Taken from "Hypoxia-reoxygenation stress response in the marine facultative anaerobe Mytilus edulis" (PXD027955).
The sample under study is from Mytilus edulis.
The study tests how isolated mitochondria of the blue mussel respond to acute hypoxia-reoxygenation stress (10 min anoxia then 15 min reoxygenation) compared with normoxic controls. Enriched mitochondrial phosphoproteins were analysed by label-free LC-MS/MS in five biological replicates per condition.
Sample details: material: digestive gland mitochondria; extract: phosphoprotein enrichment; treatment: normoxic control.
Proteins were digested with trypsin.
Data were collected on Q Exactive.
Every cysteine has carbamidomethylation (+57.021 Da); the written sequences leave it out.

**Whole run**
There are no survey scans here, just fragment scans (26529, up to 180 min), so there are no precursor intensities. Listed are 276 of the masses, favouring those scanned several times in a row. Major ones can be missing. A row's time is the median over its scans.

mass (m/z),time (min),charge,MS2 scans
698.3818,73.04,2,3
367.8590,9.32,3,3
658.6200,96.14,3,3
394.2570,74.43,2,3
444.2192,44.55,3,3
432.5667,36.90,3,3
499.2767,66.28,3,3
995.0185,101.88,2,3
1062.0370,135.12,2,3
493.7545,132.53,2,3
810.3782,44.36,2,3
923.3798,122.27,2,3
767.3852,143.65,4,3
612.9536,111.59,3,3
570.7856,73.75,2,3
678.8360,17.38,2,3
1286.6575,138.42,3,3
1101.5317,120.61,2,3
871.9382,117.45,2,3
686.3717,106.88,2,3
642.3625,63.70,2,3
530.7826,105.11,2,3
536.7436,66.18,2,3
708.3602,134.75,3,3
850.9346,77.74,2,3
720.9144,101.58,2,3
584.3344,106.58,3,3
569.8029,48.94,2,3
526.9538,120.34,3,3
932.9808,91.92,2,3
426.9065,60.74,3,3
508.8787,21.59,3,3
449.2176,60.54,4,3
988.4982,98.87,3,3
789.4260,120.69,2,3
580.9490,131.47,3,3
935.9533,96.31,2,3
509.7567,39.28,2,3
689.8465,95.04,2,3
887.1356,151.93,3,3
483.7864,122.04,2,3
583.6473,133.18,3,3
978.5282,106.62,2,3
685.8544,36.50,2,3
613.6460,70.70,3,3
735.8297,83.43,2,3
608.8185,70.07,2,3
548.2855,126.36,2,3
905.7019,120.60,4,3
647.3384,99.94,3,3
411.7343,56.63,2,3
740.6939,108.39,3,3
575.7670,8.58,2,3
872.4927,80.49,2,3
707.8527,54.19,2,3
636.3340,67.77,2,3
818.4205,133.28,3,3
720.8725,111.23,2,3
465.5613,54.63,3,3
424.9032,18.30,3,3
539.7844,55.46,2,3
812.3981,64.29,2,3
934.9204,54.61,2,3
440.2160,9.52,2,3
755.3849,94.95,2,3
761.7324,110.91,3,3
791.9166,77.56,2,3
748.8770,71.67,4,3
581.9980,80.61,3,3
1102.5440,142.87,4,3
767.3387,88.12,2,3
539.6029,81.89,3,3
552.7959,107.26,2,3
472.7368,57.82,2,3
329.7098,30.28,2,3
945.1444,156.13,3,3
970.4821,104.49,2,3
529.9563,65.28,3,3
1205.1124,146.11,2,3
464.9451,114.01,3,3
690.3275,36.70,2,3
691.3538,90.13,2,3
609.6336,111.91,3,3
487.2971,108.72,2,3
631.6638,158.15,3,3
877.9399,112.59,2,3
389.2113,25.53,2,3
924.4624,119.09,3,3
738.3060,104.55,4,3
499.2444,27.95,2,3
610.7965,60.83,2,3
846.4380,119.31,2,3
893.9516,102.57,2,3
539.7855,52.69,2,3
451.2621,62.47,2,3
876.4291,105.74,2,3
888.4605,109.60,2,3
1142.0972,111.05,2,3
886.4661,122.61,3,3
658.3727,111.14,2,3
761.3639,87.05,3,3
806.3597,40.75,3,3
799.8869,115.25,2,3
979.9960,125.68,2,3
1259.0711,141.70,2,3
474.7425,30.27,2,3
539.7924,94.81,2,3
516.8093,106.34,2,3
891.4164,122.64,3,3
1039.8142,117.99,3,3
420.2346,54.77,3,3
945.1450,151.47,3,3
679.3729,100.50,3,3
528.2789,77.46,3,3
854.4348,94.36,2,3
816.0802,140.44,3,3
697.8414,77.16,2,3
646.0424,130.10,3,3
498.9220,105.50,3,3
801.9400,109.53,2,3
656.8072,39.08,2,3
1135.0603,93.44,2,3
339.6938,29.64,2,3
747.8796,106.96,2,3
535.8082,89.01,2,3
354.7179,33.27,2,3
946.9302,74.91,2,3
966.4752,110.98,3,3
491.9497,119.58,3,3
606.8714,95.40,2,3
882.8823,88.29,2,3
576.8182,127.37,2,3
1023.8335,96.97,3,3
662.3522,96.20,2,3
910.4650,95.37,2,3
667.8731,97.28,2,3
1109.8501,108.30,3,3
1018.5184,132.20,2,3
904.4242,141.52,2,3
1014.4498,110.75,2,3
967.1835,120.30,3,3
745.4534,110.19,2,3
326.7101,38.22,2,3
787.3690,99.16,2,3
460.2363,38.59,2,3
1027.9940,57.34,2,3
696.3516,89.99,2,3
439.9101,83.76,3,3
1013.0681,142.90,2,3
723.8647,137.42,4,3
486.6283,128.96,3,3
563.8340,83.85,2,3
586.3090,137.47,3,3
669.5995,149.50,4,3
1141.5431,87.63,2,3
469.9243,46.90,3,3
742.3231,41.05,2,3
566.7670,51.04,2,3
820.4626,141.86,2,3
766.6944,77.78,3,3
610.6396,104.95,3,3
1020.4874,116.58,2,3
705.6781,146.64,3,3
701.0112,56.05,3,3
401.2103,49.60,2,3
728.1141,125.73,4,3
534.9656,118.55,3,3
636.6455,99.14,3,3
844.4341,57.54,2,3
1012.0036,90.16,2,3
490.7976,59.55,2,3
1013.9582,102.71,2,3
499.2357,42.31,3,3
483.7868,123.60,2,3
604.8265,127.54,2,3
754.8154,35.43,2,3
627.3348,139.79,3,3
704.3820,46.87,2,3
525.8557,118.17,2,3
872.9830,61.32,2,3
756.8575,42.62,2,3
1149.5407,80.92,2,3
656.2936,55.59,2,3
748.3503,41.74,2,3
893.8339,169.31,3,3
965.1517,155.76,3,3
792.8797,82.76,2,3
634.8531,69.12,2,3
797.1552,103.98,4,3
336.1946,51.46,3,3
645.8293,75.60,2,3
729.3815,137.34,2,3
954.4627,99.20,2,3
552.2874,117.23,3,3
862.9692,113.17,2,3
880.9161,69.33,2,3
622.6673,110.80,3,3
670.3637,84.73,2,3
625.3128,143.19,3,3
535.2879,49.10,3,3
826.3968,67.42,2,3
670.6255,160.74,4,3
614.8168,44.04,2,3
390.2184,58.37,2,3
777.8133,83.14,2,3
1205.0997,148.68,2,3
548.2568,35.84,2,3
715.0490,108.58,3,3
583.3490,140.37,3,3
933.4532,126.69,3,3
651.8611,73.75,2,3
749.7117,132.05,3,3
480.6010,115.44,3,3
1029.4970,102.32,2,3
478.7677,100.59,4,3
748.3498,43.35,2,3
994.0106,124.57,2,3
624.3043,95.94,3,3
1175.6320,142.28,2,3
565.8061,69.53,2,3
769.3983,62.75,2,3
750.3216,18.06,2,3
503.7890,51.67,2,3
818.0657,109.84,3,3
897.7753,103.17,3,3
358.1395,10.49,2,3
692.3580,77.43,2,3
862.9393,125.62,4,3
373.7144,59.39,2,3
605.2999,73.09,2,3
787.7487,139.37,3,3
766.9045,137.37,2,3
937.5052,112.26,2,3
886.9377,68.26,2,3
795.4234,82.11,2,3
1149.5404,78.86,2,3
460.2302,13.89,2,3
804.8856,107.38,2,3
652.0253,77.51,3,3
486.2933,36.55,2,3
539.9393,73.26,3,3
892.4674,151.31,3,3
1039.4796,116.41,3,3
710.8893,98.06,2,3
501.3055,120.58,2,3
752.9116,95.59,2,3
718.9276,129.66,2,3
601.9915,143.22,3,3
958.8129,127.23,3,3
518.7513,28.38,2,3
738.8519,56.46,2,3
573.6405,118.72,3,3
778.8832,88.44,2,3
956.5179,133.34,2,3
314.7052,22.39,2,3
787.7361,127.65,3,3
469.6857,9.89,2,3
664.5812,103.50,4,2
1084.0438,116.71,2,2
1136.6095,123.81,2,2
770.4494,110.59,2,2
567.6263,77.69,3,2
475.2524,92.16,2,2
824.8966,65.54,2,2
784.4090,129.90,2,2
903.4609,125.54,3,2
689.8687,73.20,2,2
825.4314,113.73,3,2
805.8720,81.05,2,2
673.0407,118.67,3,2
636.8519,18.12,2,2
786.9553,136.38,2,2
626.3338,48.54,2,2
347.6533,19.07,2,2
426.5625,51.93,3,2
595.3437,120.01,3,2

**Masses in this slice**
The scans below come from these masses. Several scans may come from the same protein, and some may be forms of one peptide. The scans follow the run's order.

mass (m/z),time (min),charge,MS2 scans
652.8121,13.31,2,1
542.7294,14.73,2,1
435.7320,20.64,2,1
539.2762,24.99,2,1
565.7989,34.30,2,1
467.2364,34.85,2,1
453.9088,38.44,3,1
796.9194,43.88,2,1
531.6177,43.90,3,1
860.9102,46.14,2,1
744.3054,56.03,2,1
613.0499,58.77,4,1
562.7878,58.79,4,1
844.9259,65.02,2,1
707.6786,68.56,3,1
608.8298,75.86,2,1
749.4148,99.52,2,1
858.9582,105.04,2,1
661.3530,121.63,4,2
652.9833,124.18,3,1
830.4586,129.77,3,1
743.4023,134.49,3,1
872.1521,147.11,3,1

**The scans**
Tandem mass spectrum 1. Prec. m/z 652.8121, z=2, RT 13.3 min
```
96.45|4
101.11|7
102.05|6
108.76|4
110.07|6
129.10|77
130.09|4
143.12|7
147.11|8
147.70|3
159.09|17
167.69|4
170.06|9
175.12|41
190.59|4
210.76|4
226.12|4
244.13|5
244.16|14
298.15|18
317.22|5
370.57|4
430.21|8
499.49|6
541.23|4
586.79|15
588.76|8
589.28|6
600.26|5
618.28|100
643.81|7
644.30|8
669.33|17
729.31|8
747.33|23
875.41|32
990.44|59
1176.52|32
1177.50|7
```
Ion assignments:
y6: 618.28
y9: 990.44
y1: 175.12
y10: 1176.52
y8: 875.41
y7: 747.33
b2-NH3: 298.15
imm(W): 159.09
b5-H2O: 669.33
parent-NH3++: 644.30
y10++: 588.76
b3: 430.21
y7-H2O: 729.31
a1: 101.11
parent-H2O++: 643.81
imm(E): 102.05
internal DK: 244.13
Possible sequences:
- KWDKEPSSGDR [0.99]
Protein: EEF2 (MEDL_35982, A0A8S3SWV3)

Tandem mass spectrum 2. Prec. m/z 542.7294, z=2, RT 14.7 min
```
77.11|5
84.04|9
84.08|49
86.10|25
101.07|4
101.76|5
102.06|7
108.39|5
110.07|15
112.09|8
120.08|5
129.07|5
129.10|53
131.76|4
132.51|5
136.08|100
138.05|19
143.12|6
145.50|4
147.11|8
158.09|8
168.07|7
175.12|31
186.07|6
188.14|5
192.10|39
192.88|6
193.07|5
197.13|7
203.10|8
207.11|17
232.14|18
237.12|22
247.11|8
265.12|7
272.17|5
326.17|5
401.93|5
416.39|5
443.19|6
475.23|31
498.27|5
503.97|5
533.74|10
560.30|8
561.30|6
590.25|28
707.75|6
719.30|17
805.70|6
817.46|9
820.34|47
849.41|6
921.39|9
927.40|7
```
Ion assignments:
imm(Y): 136.08
y7: 820.34
y4: 475.23
y1: 175.12
y5: 590.25
a2: 237.12
y2: 232.14
y6: 719.30
y8: 921.39
imm(E-H2O): 84.04
internal TT: 203.10
imm(R-NH3): 112.09
b2-H2O: 247.11
y1-NH3: 158.09
b2: 265.12
imm(E): 102.06
Possible sequences:
- YTTEDNEGR [0.99]
Protein: ITFG1 (MEDL_61894, A0A8S3V1B9)

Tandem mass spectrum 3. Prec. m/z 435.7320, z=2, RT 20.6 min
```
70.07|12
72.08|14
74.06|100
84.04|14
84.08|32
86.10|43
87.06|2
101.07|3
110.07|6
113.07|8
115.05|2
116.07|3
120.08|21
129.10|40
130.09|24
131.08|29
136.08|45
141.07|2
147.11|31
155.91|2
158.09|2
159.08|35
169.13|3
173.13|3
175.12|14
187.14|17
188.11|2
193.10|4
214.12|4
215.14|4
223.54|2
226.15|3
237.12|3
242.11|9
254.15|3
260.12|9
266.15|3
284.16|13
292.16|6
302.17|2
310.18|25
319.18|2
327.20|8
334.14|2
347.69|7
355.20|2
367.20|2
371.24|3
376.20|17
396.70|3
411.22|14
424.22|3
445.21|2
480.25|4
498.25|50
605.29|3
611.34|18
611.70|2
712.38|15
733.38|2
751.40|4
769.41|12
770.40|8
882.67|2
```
Ion assignments:
a1: 74.06
y4: 498.25
imm(Y): 136.08
imm(L/I): 86.10
y1-H2O: 129.10
b2: 159.08
imm(K-NH3): 84.08
y1: 147.11
a2: 131.08
y2: 310.18
y1-NH3: 130.09
y5: 611.34
y7-H2O++: 376.20
internal TL-CO: 187.14
y6: 712.38
y3: 411.22
internal TLS-H2O: 284.16
y7: 769.41
b3: 260.12
b3-H2O: 242.11
y6-H2O++: 347.69
y2-H2O: 292.16
y7-H2O: 751.40
internal TL: 215.14
y4-H2O: 480.25
b2-H2O: 141.07
internal TLS: 302.17
b4-H2O: 355.20
Possible sequences:
- TGTLSTYK [0.99]
Protein: EEF2 (MEDL_35982, A0A8S3SWV3)

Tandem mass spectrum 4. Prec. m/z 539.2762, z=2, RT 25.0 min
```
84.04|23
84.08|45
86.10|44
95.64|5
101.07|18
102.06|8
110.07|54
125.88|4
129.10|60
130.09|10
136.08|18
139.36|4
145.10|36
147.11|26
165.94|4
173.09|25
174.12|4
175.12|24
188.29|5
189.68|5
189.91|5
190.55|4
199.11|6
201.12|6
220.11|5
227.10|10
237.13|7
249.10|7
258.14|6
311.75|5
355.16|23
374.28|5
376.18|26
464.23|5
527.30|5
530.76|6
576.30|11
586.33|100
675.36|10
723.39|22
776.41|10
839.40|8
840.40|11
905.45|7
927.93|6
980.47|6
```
Ion assignments:
y1-H2O: 129.10
imm(K-NH3): 84.08
a2: 145.10
y4: 376.18
y1: 147.11
b2: 173.09
imm(E-H2O): 84.04
y6: 576.30
y1-NH3: 130.09
y7: 675.36
y8: 776.41
imm(E): 102.06
y9: 905.45
internal TVG: 258.14
parent-NH3++: 530.76
Possible sequences:
- TAETVTVGGDK [0.95]
Protein: SLC29A1_2_3 (MEDL_56468, A0A8S3UDU9)

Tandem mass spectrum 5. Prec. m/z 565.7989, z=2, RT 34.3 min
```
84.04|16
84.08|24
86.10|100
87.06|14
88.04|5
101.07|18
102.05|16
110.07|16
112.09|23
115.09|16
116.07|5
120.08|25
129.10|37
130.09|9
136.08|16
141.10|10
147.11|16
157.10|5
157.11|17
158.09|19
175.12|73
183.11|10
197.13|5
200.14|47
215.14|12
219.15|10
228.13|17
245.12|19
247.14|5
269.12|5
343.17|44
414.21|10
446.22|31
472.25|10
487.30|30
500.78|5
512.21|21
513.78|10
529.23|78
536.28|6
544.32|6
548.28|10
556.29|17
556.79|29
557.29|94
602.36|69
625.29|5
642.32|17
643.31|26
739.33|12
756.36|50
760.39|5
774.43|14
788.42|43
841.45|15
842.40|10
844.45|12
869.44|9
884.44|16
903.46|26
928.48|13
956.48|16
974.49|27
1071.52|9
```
Ion assignments:
imm(L/I): 86.10
parent-NH3++: 557.29
b5: 529.23
y1: 175.12
y5: 602.36
b7: 756.36
b3: 343.17
y7: 788.42
parent-H2O++: 556.79
y9: 974.49
imm(R-NH3): 112.09
b5-NH3: 512.21
y1-NH3: 158.09
y2-NH3: 245.12
y1-H2O: 157.11
b6: 642.32
b9: 956.48
a8: 841.45
imm(N): 87.06
a9: 928.48
b7-NH3: 739.33
b4: 414.21
y4-NH3: 472.25
b8: 869.44
b6-NH3: 625.29
imm(D): 88.04
Possible sequences:
- RADADINLSR [0.99]
Protein: FNBP1 (MEDL_18823, A0A8S3R946)

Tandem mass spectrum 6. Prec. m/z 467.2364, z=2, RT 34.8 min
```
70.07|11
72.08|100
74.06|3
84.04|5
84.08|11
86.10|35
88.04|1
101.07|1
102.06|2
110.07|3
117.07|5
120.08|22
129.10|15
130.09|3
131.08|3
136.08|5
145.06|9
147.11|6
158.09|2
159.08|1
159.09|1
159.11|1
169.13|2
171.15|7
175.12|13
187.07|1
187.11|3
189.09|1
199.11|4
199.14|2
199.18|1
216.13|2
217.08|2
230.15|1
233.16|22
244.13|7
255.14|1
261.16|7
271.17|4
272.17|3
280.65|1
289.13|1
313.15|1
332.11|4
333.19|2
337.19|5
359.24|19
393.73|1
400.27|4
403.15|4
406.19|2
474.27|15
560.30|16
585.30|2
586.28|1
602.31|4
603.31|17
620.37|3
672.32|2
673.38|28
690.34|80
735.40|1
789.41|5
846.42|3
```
Ion assignments:
imm(V): 72.08
y6: 690.34
imm(L/I): 86.10
y3: 359.24
y5: 603.31
y4: 474.27
y1: 175.12
b2: 145.06
b3: 244.13
y7: 789.41
imm(E-H2O): 84.04
a2: 117.07
internal SED: 332.11
y2-NH3: 271.17
internal SEDA: 403.15
internal VS: 187.11
y8: 846.42
a3: 216.13
y1-NH3: 158.09
y6-H2O: 672.32
y5-H2O: 585.30
internal SE: 217.08
imm(E): 102.06
internal SE-CO: 189.09
imm(D): 88.04
internal DA-CO: 159.08
internal VS-CO: 159.11
b4-H2O: 313.15
y5-NH3: 586.28
internal DA: 187.07
Possible sequences:
- SGVSEDALR [0.99]
Protein: SPTA (MEDL_68699, A0A8S3VPR9)

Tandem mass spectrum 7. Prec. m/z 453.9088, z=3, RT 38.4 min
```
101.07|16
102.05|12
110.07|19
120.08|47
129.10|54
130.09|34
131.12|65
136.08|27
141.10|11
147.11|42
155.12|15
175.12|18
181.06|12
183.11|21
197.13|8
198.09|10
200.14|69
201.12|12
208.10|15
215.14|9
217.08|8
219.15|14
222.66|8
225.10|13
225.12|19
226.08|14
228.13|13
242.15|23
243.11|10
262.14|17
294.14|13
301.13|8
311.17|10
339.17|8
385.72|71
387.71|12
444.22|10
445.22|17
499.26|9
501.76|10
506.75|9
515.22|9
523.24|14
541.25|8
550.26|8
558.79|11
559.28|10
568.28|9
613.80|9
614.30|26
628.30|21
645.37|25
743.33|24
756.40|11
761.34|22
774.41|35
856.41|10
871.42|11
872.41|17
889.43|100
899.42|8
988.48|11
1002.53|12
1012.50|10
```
Ion assignments:
y7: 889.43
y1-H2O: 129.10
y1: 147.11
y6: 774.41
y1-NH3: 130.09
y10-NH3++: 614.30
y5: 645.37
b2: 242.15
b2-NH3: 225.12
y7-NH3: 872.41
y7++: 445.22
y2: 262.14
imm(Q): 101.07
y8: 1002.53
y6++: 387.71
imm(E): 102.05
y9++: 558.79
y7-H2O: 871.42
y6-H2O: 756.40
y8++: 501.76
y10-H2O++: 613.80
internal DENR: 515.22
internal NRID: 499.26
b3-NH3: 339.17
Possible sequences:
- LQNIDENRIDK at M+2 [0.99]
Protein: FNBP1 (MEDL_18823, A0A8S3R946)

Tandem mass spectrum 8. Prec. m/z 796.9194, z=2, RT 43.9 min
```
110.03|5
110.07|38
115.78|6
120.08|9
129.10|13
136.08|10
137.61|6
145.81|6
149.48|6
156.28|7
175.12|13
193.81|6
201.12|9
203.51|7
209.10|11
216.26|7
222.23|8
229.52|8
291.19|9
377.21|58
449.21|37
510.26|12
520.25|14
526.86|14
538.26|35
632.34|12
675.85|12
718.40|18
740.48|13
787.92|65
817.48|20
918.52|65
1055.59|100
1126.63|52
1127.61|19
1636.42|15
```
Ion assignments:
y9: 1055.59
parent-H2O++: 787.92
y8: 918.52
y3: 377.21
y10: 1126.63
imm(H): 110.07
b4-H2O: 449.21
b5: 538.26
y7: 817.48
y6: 718.40
b5-H2O: 520.25
y1: 175.12
y11++: 632.34
y12++: 675.85
internal HA: 209.10
internal IS: 201.12
Possible sequences:
- EISHAHTVLIDTTR [0.99]
Protein: DNAJC5 (MEDL_24286, A0A8S3RV80)

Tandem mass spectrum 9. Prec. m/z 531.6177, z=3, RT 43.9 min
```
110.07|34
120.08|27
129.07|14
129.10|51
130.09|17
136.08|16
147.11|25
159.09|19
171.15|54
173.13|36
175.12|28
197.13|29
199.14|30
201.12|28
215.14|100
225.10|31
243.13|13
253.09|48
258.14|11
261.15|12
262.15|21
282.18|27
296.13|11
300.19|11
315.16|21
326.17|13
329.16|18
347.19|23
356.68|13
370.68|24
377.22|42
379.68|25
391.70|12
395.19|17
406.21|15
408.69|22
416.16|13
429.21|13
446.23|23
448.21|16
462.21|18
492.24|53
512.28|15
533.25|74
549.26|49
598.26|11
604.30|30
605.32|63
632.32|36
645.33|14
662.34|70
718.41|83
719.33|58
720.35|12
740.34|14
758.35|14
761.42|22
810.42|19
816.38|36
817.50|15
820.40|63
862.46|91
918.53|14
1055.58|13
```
Same neutral mass as scan 8, at another charge and at about the same time. The peaks in common include scan 8's y1, y3, y6, y8 and y9.
Ion assignments:
a2: 215.14
y6: 718.41
y5: 605.32
y4: 492.24
y3: 377.22
imm(H): 110.07
y1: 175.12
b7-H2O++: 379.68
b6-H2O++: 329.16
b7-H2O: 758.35
y8: 918.53
y9: 1055.58
b2: 243.13
b8-H2O++: 429.21
internal SHA: 296.13
Possible sequences:
- EISHAHTVLIDTTR [0.99]
Protein: DNAJC5 (MEDL_24286, A0A8S3RV80)

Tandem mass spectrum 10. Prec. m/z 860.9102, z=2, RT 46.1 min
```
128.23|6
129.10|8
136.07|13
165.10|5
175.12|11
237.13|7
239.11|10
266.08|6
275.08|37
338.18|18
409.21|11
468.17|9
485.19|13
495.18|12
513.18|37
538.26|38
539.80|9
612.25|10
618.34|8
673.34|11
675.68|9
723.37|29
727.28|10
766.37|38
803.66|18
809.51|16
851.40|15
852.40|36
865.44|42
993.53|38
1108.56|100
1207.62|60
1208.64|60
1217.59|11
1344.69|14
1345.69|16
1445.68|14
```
Ion assignments: none made
Possible sequences: none found

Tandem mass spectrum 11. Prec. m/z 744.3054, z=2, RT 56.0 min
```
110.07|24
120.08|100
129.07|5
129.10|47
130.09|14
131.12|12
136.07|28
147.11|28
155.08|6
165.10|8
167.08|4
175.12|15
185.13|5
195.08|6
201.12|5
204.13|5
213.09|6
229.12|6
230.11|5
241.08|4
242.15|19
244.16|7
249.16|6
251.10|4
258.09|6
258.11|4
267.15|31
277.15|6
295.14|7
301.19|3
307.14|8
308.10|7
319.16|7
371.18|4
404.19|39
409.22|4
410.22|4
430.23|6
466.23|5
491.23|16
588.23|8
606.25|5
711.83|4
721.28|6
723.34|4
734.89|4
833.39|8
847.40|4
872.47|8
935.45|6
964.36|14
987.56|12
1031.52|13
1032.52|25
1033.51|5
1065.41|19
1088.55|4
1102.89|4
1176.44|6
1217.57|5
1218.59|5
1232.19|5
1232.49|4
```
Ion assignments:
imm(F): 120.08
y1-H2O: 129.10
y3: 404.19
a2: 267.15
y1: 147.11
y9: 1065.41
y4: 491.23
y1-NH3: 130.09
y8: 964.36
y2: 307.14
b2: 295.14
y10-NH3: 1176.44
y6: 721.28
y5: 606.25
internal QT: 230.11
Possible sequences:
- FFQTNEDDSPCK [0.99]
Protein: Conserved oligomeric Golgi complex subunit 3 (MEDL_11959, A0A8S3QR21)

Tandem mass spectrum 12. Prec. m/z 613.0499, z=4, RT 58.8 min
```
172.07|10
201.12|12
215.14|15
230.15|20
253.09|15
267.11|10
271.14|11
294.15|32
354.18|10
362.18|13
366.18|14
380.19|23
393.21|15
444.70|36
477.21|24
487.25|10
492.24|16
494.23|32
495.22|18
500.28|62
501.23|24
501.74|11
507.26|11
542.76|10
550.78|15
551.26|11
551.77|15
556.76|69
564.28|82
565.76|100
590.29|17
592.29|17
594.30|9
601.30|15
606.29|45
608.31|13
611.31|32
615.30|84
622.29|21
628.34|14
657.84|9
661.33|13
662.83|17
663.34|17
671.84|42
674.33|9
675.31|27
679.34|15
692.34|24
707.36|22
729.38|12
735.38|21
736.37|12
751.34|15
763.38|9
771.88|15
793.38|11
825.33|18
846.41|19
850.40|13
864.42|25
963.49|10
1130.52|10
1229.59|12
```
Ion assignments:
b10++: 565.76
b11++: 615.30
y5: 564.28
b10-H2O++: 556.76
y5-CH4SO: 500.28
b11-H2O++: 606.29
b12++: 671.84
internal QHEV: 494.23
y2: 294.15
y6-NH3: 675.31
b8: 864.42
y6: 692.34
b4-H2O: 477.21
b3: 380.19
b13++: 707.36
y2-CH4SO: 230.15
b8-H2O: 846.41
b4: 495.22
b5-H2O: 590.29
b12-H2O++: 662.83
b12-H2O++ 13C: 663.34
b9-H2O++: 492.24
a2: 215.14
internal HD: 253.09
b6: 679.34
b14++: 771.88
y3: 393.21
internal LHD: 366.18
y6-CH4SO: 628.34
b5: 608.31
b6-H2O: 661.33
b3-H2O: 362.18
y7-CH4SO: 729.38
b11: 1229.59
y4: 507.26
internal GNV: 271.14
y7: 793.38
internal GN: 172.07
internal HE: 267.11
b10: 1130.52
Possible sequences:
- ELHDLAGQHEVIAENTQGNVM[+15.9949]K [0.99]
Protein: FNBP1 (MEDL_18823, A0A8S3R946)

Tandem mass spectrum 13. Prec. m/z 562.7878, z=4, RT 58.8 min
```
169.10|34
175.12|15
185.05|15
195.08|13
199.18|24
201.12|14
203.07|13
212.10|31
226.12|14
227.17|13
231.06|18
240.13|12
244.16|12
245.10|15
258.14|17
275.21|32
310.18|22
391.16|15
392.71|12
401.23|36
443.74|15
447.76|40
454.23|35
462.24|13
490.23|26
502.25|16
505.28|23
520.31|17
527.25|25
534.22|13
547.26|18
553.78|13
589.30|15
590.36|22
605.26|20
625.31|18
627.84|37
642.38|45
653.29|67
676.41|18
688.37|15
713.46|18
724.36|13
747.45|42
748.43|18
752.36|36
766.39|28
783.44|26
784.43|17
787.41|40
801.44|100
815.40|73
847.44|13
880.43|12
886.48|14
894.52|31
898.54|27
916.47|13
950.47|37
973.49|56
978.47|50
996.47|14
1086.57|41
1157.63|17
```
Ion assignments:
y7: 801.44
b5: 653.29
y9: 973.49
b18-H2O++: 978.47
y10: 1086.57
y12++: 627.84
y7++: 401.23
b6: 752.36
internal PALGD: 454.23
y2: 275.21
y7-H2O: 783.44
b4: 490.23
internal PNSLD: 527.25
b3: 391.16
b6-CH4SO: 688.37
a4: 462.24
a6: 724.36
y8: 916.47
b7: 880.43
y7-NH3++: 392.71
Possible sequences:
- M[+15.9949]KDVYVQNPALGDPNSLDKK [0.99]
Protein: FNBP1 (MEDL_18823, A0A8S3R946)

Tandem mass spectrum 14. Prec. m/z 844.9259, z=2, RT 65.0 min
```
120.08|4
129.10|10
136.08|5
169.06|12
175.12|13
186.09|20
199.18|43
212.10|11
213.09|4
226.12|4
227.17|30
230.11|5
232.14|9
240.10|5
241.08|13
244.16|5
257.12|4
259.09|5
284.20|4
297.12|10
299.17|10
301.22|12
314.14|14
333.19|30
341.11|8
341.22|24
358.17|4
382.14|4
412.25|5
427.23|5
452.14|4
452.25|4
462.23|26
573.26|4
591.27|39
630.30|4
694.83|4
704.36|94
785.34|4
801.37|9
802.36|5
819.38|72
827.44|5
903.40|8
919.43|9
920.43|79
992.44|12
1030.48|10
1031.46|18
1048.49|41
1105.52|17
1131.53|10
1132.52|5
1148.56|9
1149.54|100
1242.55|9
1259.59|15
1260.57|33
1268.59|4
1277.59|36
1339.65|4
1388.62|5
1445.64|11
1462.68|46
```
Ion assignments: none made
Possible sequences: no confident match

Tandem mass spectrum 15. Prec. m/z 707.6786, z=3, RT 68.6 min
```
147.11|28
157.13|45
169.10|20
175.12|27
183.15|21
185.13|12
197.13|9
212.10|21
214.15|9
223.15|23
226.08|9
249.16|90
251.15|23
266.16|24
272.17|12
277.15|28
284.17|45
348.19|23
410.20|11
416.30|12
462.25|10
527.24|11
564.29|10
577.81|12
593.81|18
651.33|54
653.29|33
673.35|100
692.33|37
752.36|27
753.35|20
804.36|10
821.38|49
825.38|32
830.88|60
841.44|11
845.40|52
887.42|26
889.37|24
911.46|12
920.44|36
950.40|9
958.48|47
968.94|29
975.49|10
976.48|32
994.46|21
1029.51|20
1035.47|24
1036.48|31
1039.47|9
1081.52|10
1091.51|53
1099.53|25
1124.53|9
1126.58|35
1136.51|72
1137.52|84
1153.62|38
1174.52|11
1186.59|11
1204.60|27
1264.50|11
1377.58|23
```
Ion assignments:
y6: 673.35
b9: 1091.51
y8: 845.40
b15-NH3++: 821.38
y9: 958.48
y11: 1126.58
b5: 653.29
y1: 147.11
b6: 752.36
b8: 994.46
y10: 1029.51
internal PNSLD: 527.24
y4: 462.25
Possible sequences:
- M[+15.9949]KDVYVQNPALGDPNSLDK at M+1 [0.85]
- M[+15.9949]KDVYVQN[+0.9840]PALGDPNSLDK [0.10]
Either deamidation, or the instrument picked a heavier isotope.
Protein: FNBP1 (MEDL_18823, A0A8S3R946)

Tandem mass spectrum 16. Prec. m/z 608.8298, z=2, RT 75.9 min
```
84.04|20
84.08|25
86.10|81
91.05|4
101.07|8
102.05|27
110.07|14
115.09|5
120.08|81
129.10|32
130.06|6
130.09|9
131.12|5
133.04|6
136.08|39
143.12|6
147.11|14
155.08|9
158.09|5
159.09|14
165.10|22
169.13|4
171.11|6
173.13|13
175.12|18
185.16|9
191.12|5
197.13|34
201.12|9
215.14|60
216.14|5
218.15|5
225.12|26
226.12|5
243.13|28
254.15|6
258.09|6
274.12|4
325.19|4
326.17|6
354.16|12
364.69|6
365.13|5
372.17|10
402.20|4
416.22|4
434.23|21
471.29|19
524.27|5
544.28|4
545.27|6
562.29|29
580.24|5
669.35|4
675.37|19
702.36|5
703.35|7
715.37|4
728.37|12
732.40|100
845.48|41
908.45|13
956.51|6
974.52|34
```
Ion assignments:
y7: 732.40
imm(L/I): 86.10
a2: 215.14
y8: 845.48
y9: 974.52
y5: 562.29
b2: 243.13
a1: 102.05
b2-H2O: 225.12
y4: 434.23
imm(E-H2O): 84.04
y6: 675.37
y1: 175.12
b3-H2O: 354.16
b3: 372.17
imm(Q): 101.07
y9-H2O: 956.51
y5-NH3: 545.27
internal LG: 171.11
internal LG-CO: 143.12
y1-NH3: 158.09
b5-H2O: 524.27
y5-H2O: 544.28
y4-H2O: 416.22
y7-NH3: 715.37
Possible sequences:
- ELELGLQSTAR [0.99]
Protein: ADP-ribosylation factor-like protein 15 (MEDL_36921, A0A8S3SQF6)

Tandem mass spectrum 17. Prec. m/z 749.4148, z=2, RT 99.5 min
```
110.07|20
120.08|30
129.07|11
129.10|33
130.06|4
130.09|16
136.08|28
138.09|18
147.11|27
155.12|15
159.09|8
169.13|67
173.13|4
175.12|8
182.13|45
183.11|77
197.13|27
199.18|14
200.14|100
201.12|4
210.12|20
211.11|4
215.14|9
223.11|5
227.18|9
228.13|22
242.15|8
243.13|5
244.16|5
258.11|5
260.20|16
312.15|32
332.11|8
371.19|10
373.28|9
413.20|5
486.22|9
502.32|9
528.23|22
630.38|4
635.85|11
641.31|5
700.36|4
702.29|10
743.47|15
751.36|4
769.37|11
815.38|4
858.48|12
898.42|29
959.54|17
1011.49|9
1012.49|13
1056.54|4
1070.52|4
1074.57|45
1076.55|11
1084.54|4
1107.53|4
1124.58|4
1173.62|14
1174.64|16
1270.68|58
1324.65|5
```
Ion assignments:
a2: 200.14
y11: 1270.68
y9: 1074.57
y1-H2O: 129.10
internal PVD: 312.15
y1: 147.11
b2: 228.13
internal PVDTD: 528.23
b2-H2O: 210.12
y8: 959.54
y2: 260.20
y1-NH3: 130.09
y6: 743.47
y10: 1173.62
y7: 858.48
y11++: 635.85
internal LQE: 371.19
y4: 502.32
internal DLQE: 486.22
y3: 373.28
internal DTD: 332.11
internal PVDTDL: 641.31
internal PVDT: 413.20
y5: 630.38
b2-NH3: 211.11
b10-H2O: 1107.53
Possible sequences:
- QVPVDTDLQEIIK [0.99]
Protein: STK3 (MEDL_51268, A0A8S3UD86)

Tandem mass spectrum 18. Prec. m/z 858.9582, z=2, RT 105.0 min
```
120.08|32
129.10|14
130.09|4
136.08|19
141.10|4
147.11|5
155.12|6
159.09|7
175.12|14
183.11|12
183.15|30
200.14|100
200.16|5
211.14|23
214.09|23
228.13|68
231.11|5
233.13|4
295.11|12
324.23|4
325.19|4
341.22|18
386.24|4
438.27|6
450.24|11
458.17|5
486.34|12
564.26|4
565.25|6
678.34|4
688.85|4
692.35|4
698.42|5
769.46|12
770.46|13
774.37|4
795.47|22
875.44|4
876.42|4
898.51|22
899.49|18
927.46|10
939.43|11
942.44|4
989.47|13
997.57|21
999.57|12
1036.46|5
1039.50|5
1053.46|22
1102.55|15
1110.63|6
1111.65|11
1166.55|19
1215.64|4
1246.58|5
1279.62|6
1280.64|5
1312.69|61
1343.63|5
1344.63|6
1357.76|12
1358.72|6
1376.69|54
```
Ion assignments:
a2: 200.14
b2: 228.13
y12-CH4SO: 1312.69
y12: 1376.69
y9: 1053.46
y10: 1166.55
b3: 341.22
y10-CH4SO: 1102.55
y1-H2O: 129.10
y9-CH4SO: 989.47
y8: 939.43
y4: 450.24
y11: 1279.62
b4: 438.27
y9-NH3: 1036.46
y1: 147.11
y11-CH4SO: 1215.64
y1-NH3: 130.09
internal IIP: 324.23
y12++: 688.85
y4-CH4SO: 386.24
y6: 678.34
Possible sequences:
- NIIPIINTCIDGM[+15.9949]VK [0.99]
Protein: FNBP1 (MEDL_18823, A0A8S3R946)

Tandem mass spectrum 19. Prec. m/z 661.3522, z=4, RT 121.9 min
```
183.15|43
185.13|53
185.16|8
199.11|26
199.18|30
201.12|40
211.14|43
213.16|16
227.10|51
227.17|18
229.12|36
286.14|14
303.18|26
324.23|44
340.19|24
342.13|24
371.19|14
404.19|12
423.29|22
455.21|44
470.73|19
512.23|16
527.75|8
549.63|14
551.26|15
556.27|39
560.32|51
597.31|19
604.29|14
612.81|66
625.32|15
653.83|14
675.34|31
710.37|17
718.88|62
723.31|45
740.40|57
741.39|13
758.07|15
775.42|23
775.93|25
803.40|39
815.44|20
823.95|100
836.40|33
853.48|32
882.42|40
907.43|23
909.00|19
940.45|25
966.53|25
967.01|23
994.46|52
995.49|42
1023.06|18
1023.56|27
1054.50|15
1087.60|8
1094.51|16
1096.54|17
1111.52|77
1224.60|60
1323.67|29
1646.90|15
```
Ion assignments:
y15++: 823.95
y10: 1111.52
y11++: 612.81
y13++: 718.88
y11: 1224.60
b2: 185.13
internal PE: 227.10
y5: 560.32
internal DPEL: 455.21
internal LPL: 324.23
internal LP: 211.14
internal LP-CO: 183.15
b10: 995.49
b9: 882.42
internal LD-CO: 201.12
y7: 803.40
y10++: 556.27
internal LD: 229.12
y6: 675.34
internal LL-CO: 199.18
y12: 1323.67
y19++ 13C: 1023.56
y3: 303.18
internal PE-CO: 199.11
y18++: 966.53
y8: 940.45
y14++ 13C: 775.93
internal PEL: 340.19
internal DPE: 342.13
y14++: 775.42
internal PLLV: 423.29
y15-NH3++: 815.44
y8++: 470.73
y17++: 909.00
y19++: 1023.06
internal LL: 227.17
b7: 710.37
y10-NH3: 1094.51
internal PELDG: 512.23
internal LV: 213.16
internal PELDGL: 625.32
y15: 1646.90
y9: 1054.50
b4: 371.19
y11-NH3++: 604.29
y15+++: 549.63
y12-NH3++: 653.83
internal LDG: 286.14
y20++: 1087.60
y9++: 527.75
internal LV-CO: 185.16
Possible sequences:
- ALADPELDGLPLLVLGNHQDKEGAR at M+1 [0.99]
Protein: ADP-ribosylation factor-like protein 15 (MEDL_36921, A0A8S3SQF6)

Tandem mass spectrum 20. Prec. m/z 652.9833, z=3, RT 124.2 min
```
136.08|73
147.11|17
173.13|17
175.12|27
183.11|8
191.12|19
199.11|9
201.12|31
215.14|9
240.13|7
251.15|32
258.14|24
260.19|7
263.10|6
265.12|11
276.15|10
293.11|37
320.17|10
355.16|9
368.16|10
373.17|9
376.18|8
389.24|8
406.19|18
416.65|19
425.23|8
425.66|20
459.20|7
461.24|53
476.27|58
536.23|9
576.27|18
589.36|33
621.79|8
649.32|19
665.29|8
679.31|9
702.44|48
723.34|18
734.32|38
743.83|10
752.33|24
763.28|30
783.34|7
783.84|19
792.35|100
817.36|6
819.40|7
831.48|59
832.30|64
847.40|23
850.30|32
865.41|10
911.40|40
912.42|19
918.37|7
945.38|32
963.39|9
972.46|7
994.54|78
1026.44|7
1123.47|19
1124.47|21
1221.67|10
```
Ion assignments:
y8: 994.54
imm(Y): 136.08
b8-H2O: 832.30
y7: 831.48
y4: 476.27
y6: 702.44
internal YE: 293.11
y5: 589.36
b9-H2O: 945.38
b8: 850.30
b2: 251.15
internal SL: 201.12
b7: 763.28
y2-H2O: 258.14
b8-H3PO4: 752.33
b8++: 425.66
b8-H2O++: 416.65
internal LYE: 406.19
y1: 147.11
internal SL-CO: 173.13
internal YE-CO: 265.12
y2: 276.15
b9-H3PO4: 865.41
b3-H3PO4: 320.17
b9: 963.39
y3: 389.24
b7-H3PO4: 665.29
internal SL-H2O: 183.11
Possible sequences:
- HLS[+79.9663]SSGNSLYELLSLEK [0.45]
- HLSSS[+79.9663]GNSLYELLSLEK [0.25]
- HLSS[+79.9663]SGNSLYELLSLEK [0.25]
Positional isomers that this scan does not fully resolve.
Protein: DNAJC5 (MEDL_24286, A0A8S3RV80)

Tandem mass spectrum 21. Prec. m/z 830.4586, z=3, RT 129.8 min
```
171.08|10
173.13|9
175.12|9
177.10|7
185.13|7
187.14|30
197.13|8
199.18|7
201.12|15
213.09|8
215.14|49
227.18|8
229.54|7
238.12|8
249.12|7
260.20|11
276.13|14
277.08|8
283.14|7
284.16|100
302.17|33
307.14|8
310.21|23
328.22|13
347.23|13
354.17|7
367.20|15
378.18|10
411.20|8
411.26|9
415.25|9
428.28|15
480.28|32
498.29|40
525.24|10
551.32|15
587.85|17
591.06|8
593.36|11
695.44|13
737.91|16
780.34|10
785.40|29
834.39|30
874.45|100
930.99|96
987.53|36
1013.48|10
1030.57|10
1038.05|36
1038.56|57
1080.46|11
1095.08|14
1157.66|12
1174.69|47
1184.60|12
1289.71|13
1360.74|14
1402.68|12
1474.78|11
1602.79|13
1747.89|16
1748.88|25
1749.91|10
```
Ion assignments:
b3-H2O: 284.16
y17++: 874.45
y18++: 930.99
y20++ 13C: 1038.56
internal TI: 215.14
y11: 1174.69
b5-H2O: 498.29
y20++: 1038.05
y19++: 987.53
b3: 302.17
internal TI-CO: 187.14
internal TIL-H2O: 310.21
y11++: 587.85
y17: 1747.89
y14++: 737.91
internal LS: 201.12
y5: 551.32
y13: 1360.74
y12: 1289.71
internal TIL: 328.22
y3: 347.23
y11-NH3: 1157.66
y2: 260.20
y14: 1474.78
b2-H2O: 171.08
b4: 415.25
internal LS-CO: 173.13
internal IL: 227.18
internal TI-H2O: 197.13
internal IL-CO: 199.18
Possible sequences:
- STILTLLSGENADGIRPTVGFSIK [0.99]
Protein: ADP-ribosylation factor-like protein 15 (MEDL_36921, A0A8S3SQF6)

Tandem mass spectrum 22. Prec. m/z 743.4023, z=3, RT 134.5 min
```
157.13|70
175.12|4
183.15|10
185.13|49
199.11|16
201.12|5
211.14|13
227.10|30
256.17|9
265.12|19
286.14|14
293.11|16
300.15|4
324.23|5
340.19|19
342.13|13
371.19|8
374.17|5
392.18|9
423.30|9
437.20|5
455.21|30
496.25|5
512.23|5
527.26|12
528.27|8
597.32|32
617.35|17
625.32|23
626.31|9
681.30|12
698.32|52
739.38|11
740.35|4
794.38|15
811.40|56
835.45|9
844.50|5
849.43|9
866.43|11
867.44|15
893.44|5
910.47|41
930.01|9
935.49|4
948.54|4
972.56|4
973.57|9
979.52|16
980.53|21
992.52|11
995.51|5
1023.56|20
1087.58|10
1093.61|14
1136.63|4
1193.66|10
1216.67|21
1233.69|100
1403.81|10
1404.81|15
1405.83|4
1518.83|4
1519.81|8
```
Ion assignments:
y11: 1233.69
a2: 157.13
y7: 811.40
y6: 698.32
b2: 185.13
y8: 910.47
internal PE: 227.10
internal DPEL: 455.21
internal PELDGL: 625.32
y11-NH3: 1216.67
y9: 1023.56
internal PEL: 340.19
y11++: 617.35
internal PE-CO: 199.11
y7-NH3: 794.38
y13 13C: 1404.81
internal LDG: 286.14
internal DPE: 342.13
internal LP: 211.14
y6-NH3: 681.30
y4: 527.26
y13: 1403.81
internal LP-CO: 183.15
b3: 256.17
internal PLLV: 423.30
b4: 371.19
internal PELDG: 512.23
y8-NH3: 893.44
b10: 995.51
internal LPL: 324.23
internal LAD: 300.15
y10: 1136.63
y14: 1518.83
Possible sequences:
- ALADPELDGLPLLVLGNHQDK [0.99]
Protein: ADP-ribosylation factor-like protein 15 (MEDL_36921, A0A8S3SQF6)
Likely interfering peptide: EYVLLQLEASYR, charge 2, m/z 742.39; its peaks: y1 175.12, b2 293.11, b3 392.18, y4 496.25, y7 866.43, y8 979.52

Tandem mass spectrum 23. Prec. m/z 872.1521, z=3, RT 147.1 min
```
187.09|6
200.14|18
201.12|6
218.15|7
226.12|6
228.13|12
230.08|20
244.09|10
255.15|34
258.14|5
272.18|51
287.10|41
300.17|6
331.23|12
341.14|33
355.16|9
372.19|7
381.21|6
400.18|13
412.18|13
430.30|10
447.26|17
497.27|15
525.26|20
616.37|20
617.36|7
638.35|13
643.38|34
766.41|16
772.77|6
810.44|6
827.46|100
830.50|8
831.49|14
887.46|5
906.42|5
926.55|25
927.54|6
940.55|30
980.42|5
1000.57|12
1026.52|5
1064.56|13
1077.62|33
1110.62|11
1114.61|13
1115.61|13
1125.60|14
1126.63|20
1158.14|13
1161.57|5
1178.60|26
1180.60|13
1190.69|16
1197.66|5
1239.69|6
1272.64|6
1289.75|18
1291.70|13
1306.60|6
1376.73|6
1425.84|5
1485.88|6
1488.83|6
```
Ion assignments:
y8: 827.46
a2: 272.18
y6: 643.38
y10: 1077.62
internal PAGD: 341.14
y9: 940.55
b21-NH3++: 1126.63
y12: 1289.75
y4: 447.26
y11: 1190.69
internal PVTAQ: 497.27
y22++: 1158.14
internal PAGDA: 412.18
internal AGD: 244.09
y14-CH4SO: 1485.88
internal PAG: 226.12
internal PSPV: 381.21
b2: 300.17
y8-NH3: 810.44
y2-NH3: 258.14
Possible sequences:
- WLPAGDALLQM[+15.9949]IVIHLPSPVTAQK [0.90]
Protein: EEF2 (MEDL_35982, A0A8S3SWV3)

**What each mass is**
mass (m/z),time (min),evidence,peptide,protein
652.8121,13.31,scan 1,KWDKEPSSGDR,EEF2 (A0A8S3SWV3)
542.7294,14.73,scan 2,YTTEDNEGR,ITFG1 (A0A8S3V1B9)
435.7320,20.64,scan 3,TGTLSTYK,EEF2 (A0A8S3SWV3)
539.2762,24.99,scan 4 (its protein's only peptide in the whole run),TAETVTVGGDK,SLC29A1_2_3 (A0A8S3UDU9) (rests on one peptide)
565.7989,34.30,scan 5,RADADINLSR,FNBP1 (A0A8S3R946)
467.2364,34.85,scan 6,SGVSEDALR,SPTA (A0A8S3VPR9)
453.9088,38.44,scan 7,LQNIDENRIDK at M+2,FNBP1 (A0A8S3R946)
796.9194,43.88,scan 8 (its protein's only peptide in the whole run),EISHAHTVLIDTTR,DNAJC5 (A0A8S3RV80) (rests on one peptide)
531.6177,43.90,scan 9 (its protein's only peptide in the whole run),EISHAHTVLIDTTR,DNAJC5 (A0A8S3RV80) (rests on one peptide)
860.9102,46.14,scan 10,unknown,-
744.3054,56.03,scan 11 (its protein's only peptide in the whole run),FFQTNEDDSPCK,Conserved oligomeric Golgi complex subunit 3 (A0A8S3QR21) (rests on one peptide)
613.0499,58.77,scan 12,ELHDLAGQHEVIAENTQGNVM[+15.9949]K,FNBP1 (A0A8S3R946)
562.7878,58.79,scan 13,M[+15.9949]KDVYVQNPALGDPNSLDKK,FNBP1 (A0A8S3R946)
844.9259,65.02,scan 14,unknown,-
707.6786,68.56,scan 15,M[+15.9949]KDVYVQNPALGDPNSLDK at M+1,FNBP1 (A0A8S3R946)
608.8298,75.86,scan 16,ELELGLQSTAR,ADP-ribosylation factor-like protein 15 (A0A8S3SQF6)
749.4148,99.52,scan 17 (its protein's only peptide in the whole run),QVPVDTDLQEIIK,STK3 (A0A8S3UD86) (rests on one peptide)
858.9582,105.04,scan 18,NIIPIINTCIDGM[+15.9949]VK,FNBP1 (A0A8S3R946)
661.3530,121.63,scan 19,ALADPELDGLPLLVLGNHQDKEGAR at M+1,ADP-ribosylation factor-like protein 15 (A0A8S3SQF6)
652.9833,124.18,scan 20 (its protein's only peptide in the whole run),HLS[+79.9663]SSGNSLYELLSLEK (site uncertain),DNAJC5 (A0A8S3RV80) (rests on one peptide)
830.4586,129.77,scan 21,STILTLLSGENADGIRPTVGFSIK,ADP-ribosylation factor-like protein 15 (A0A8S3SQF6)
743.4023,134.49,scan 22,ALADPELDGLPLLVLGNHQDK,ADP-ribosylation factor-like protein 15 (A0A8S3SQF6)
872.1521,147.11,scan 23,WLPAGDALLQM[+15.9949]IVIHLPSPVTAQK,EEF2 (A0A8S3SWV3)

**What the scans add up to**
- Scans 1, 3 and 23: 3 peptides of EEF2 (MEDL_35982, A0A8S3SWV3). These scans cover residues 239-249, 305-328 and 444-451 of its 533 residues.
- Scans 5, 7, 12, 13, 15 and 18: 6 peptides of FNBP1 (MEDL_18823, A0A8S3R946). These scans cover residues 78-99, 156-165, 215-225, 239-253 and 381-400 of its 572 residues.
- Scans 8, 9 and 20: 2 peptides of DNAJC5 (MEDL_24286, A0A8S3RV80). These scans cover residues 6-22 and 57-70 of its 213 residues.
- Scans 16, 19, 21 and 22: 4 peptides of ADP-ribosylation factor-like protein 15 (MEDL_36921, A0A8S3SQF6). These scans cover residues 48-71, 128-152 and 160-170 of its 219 residues.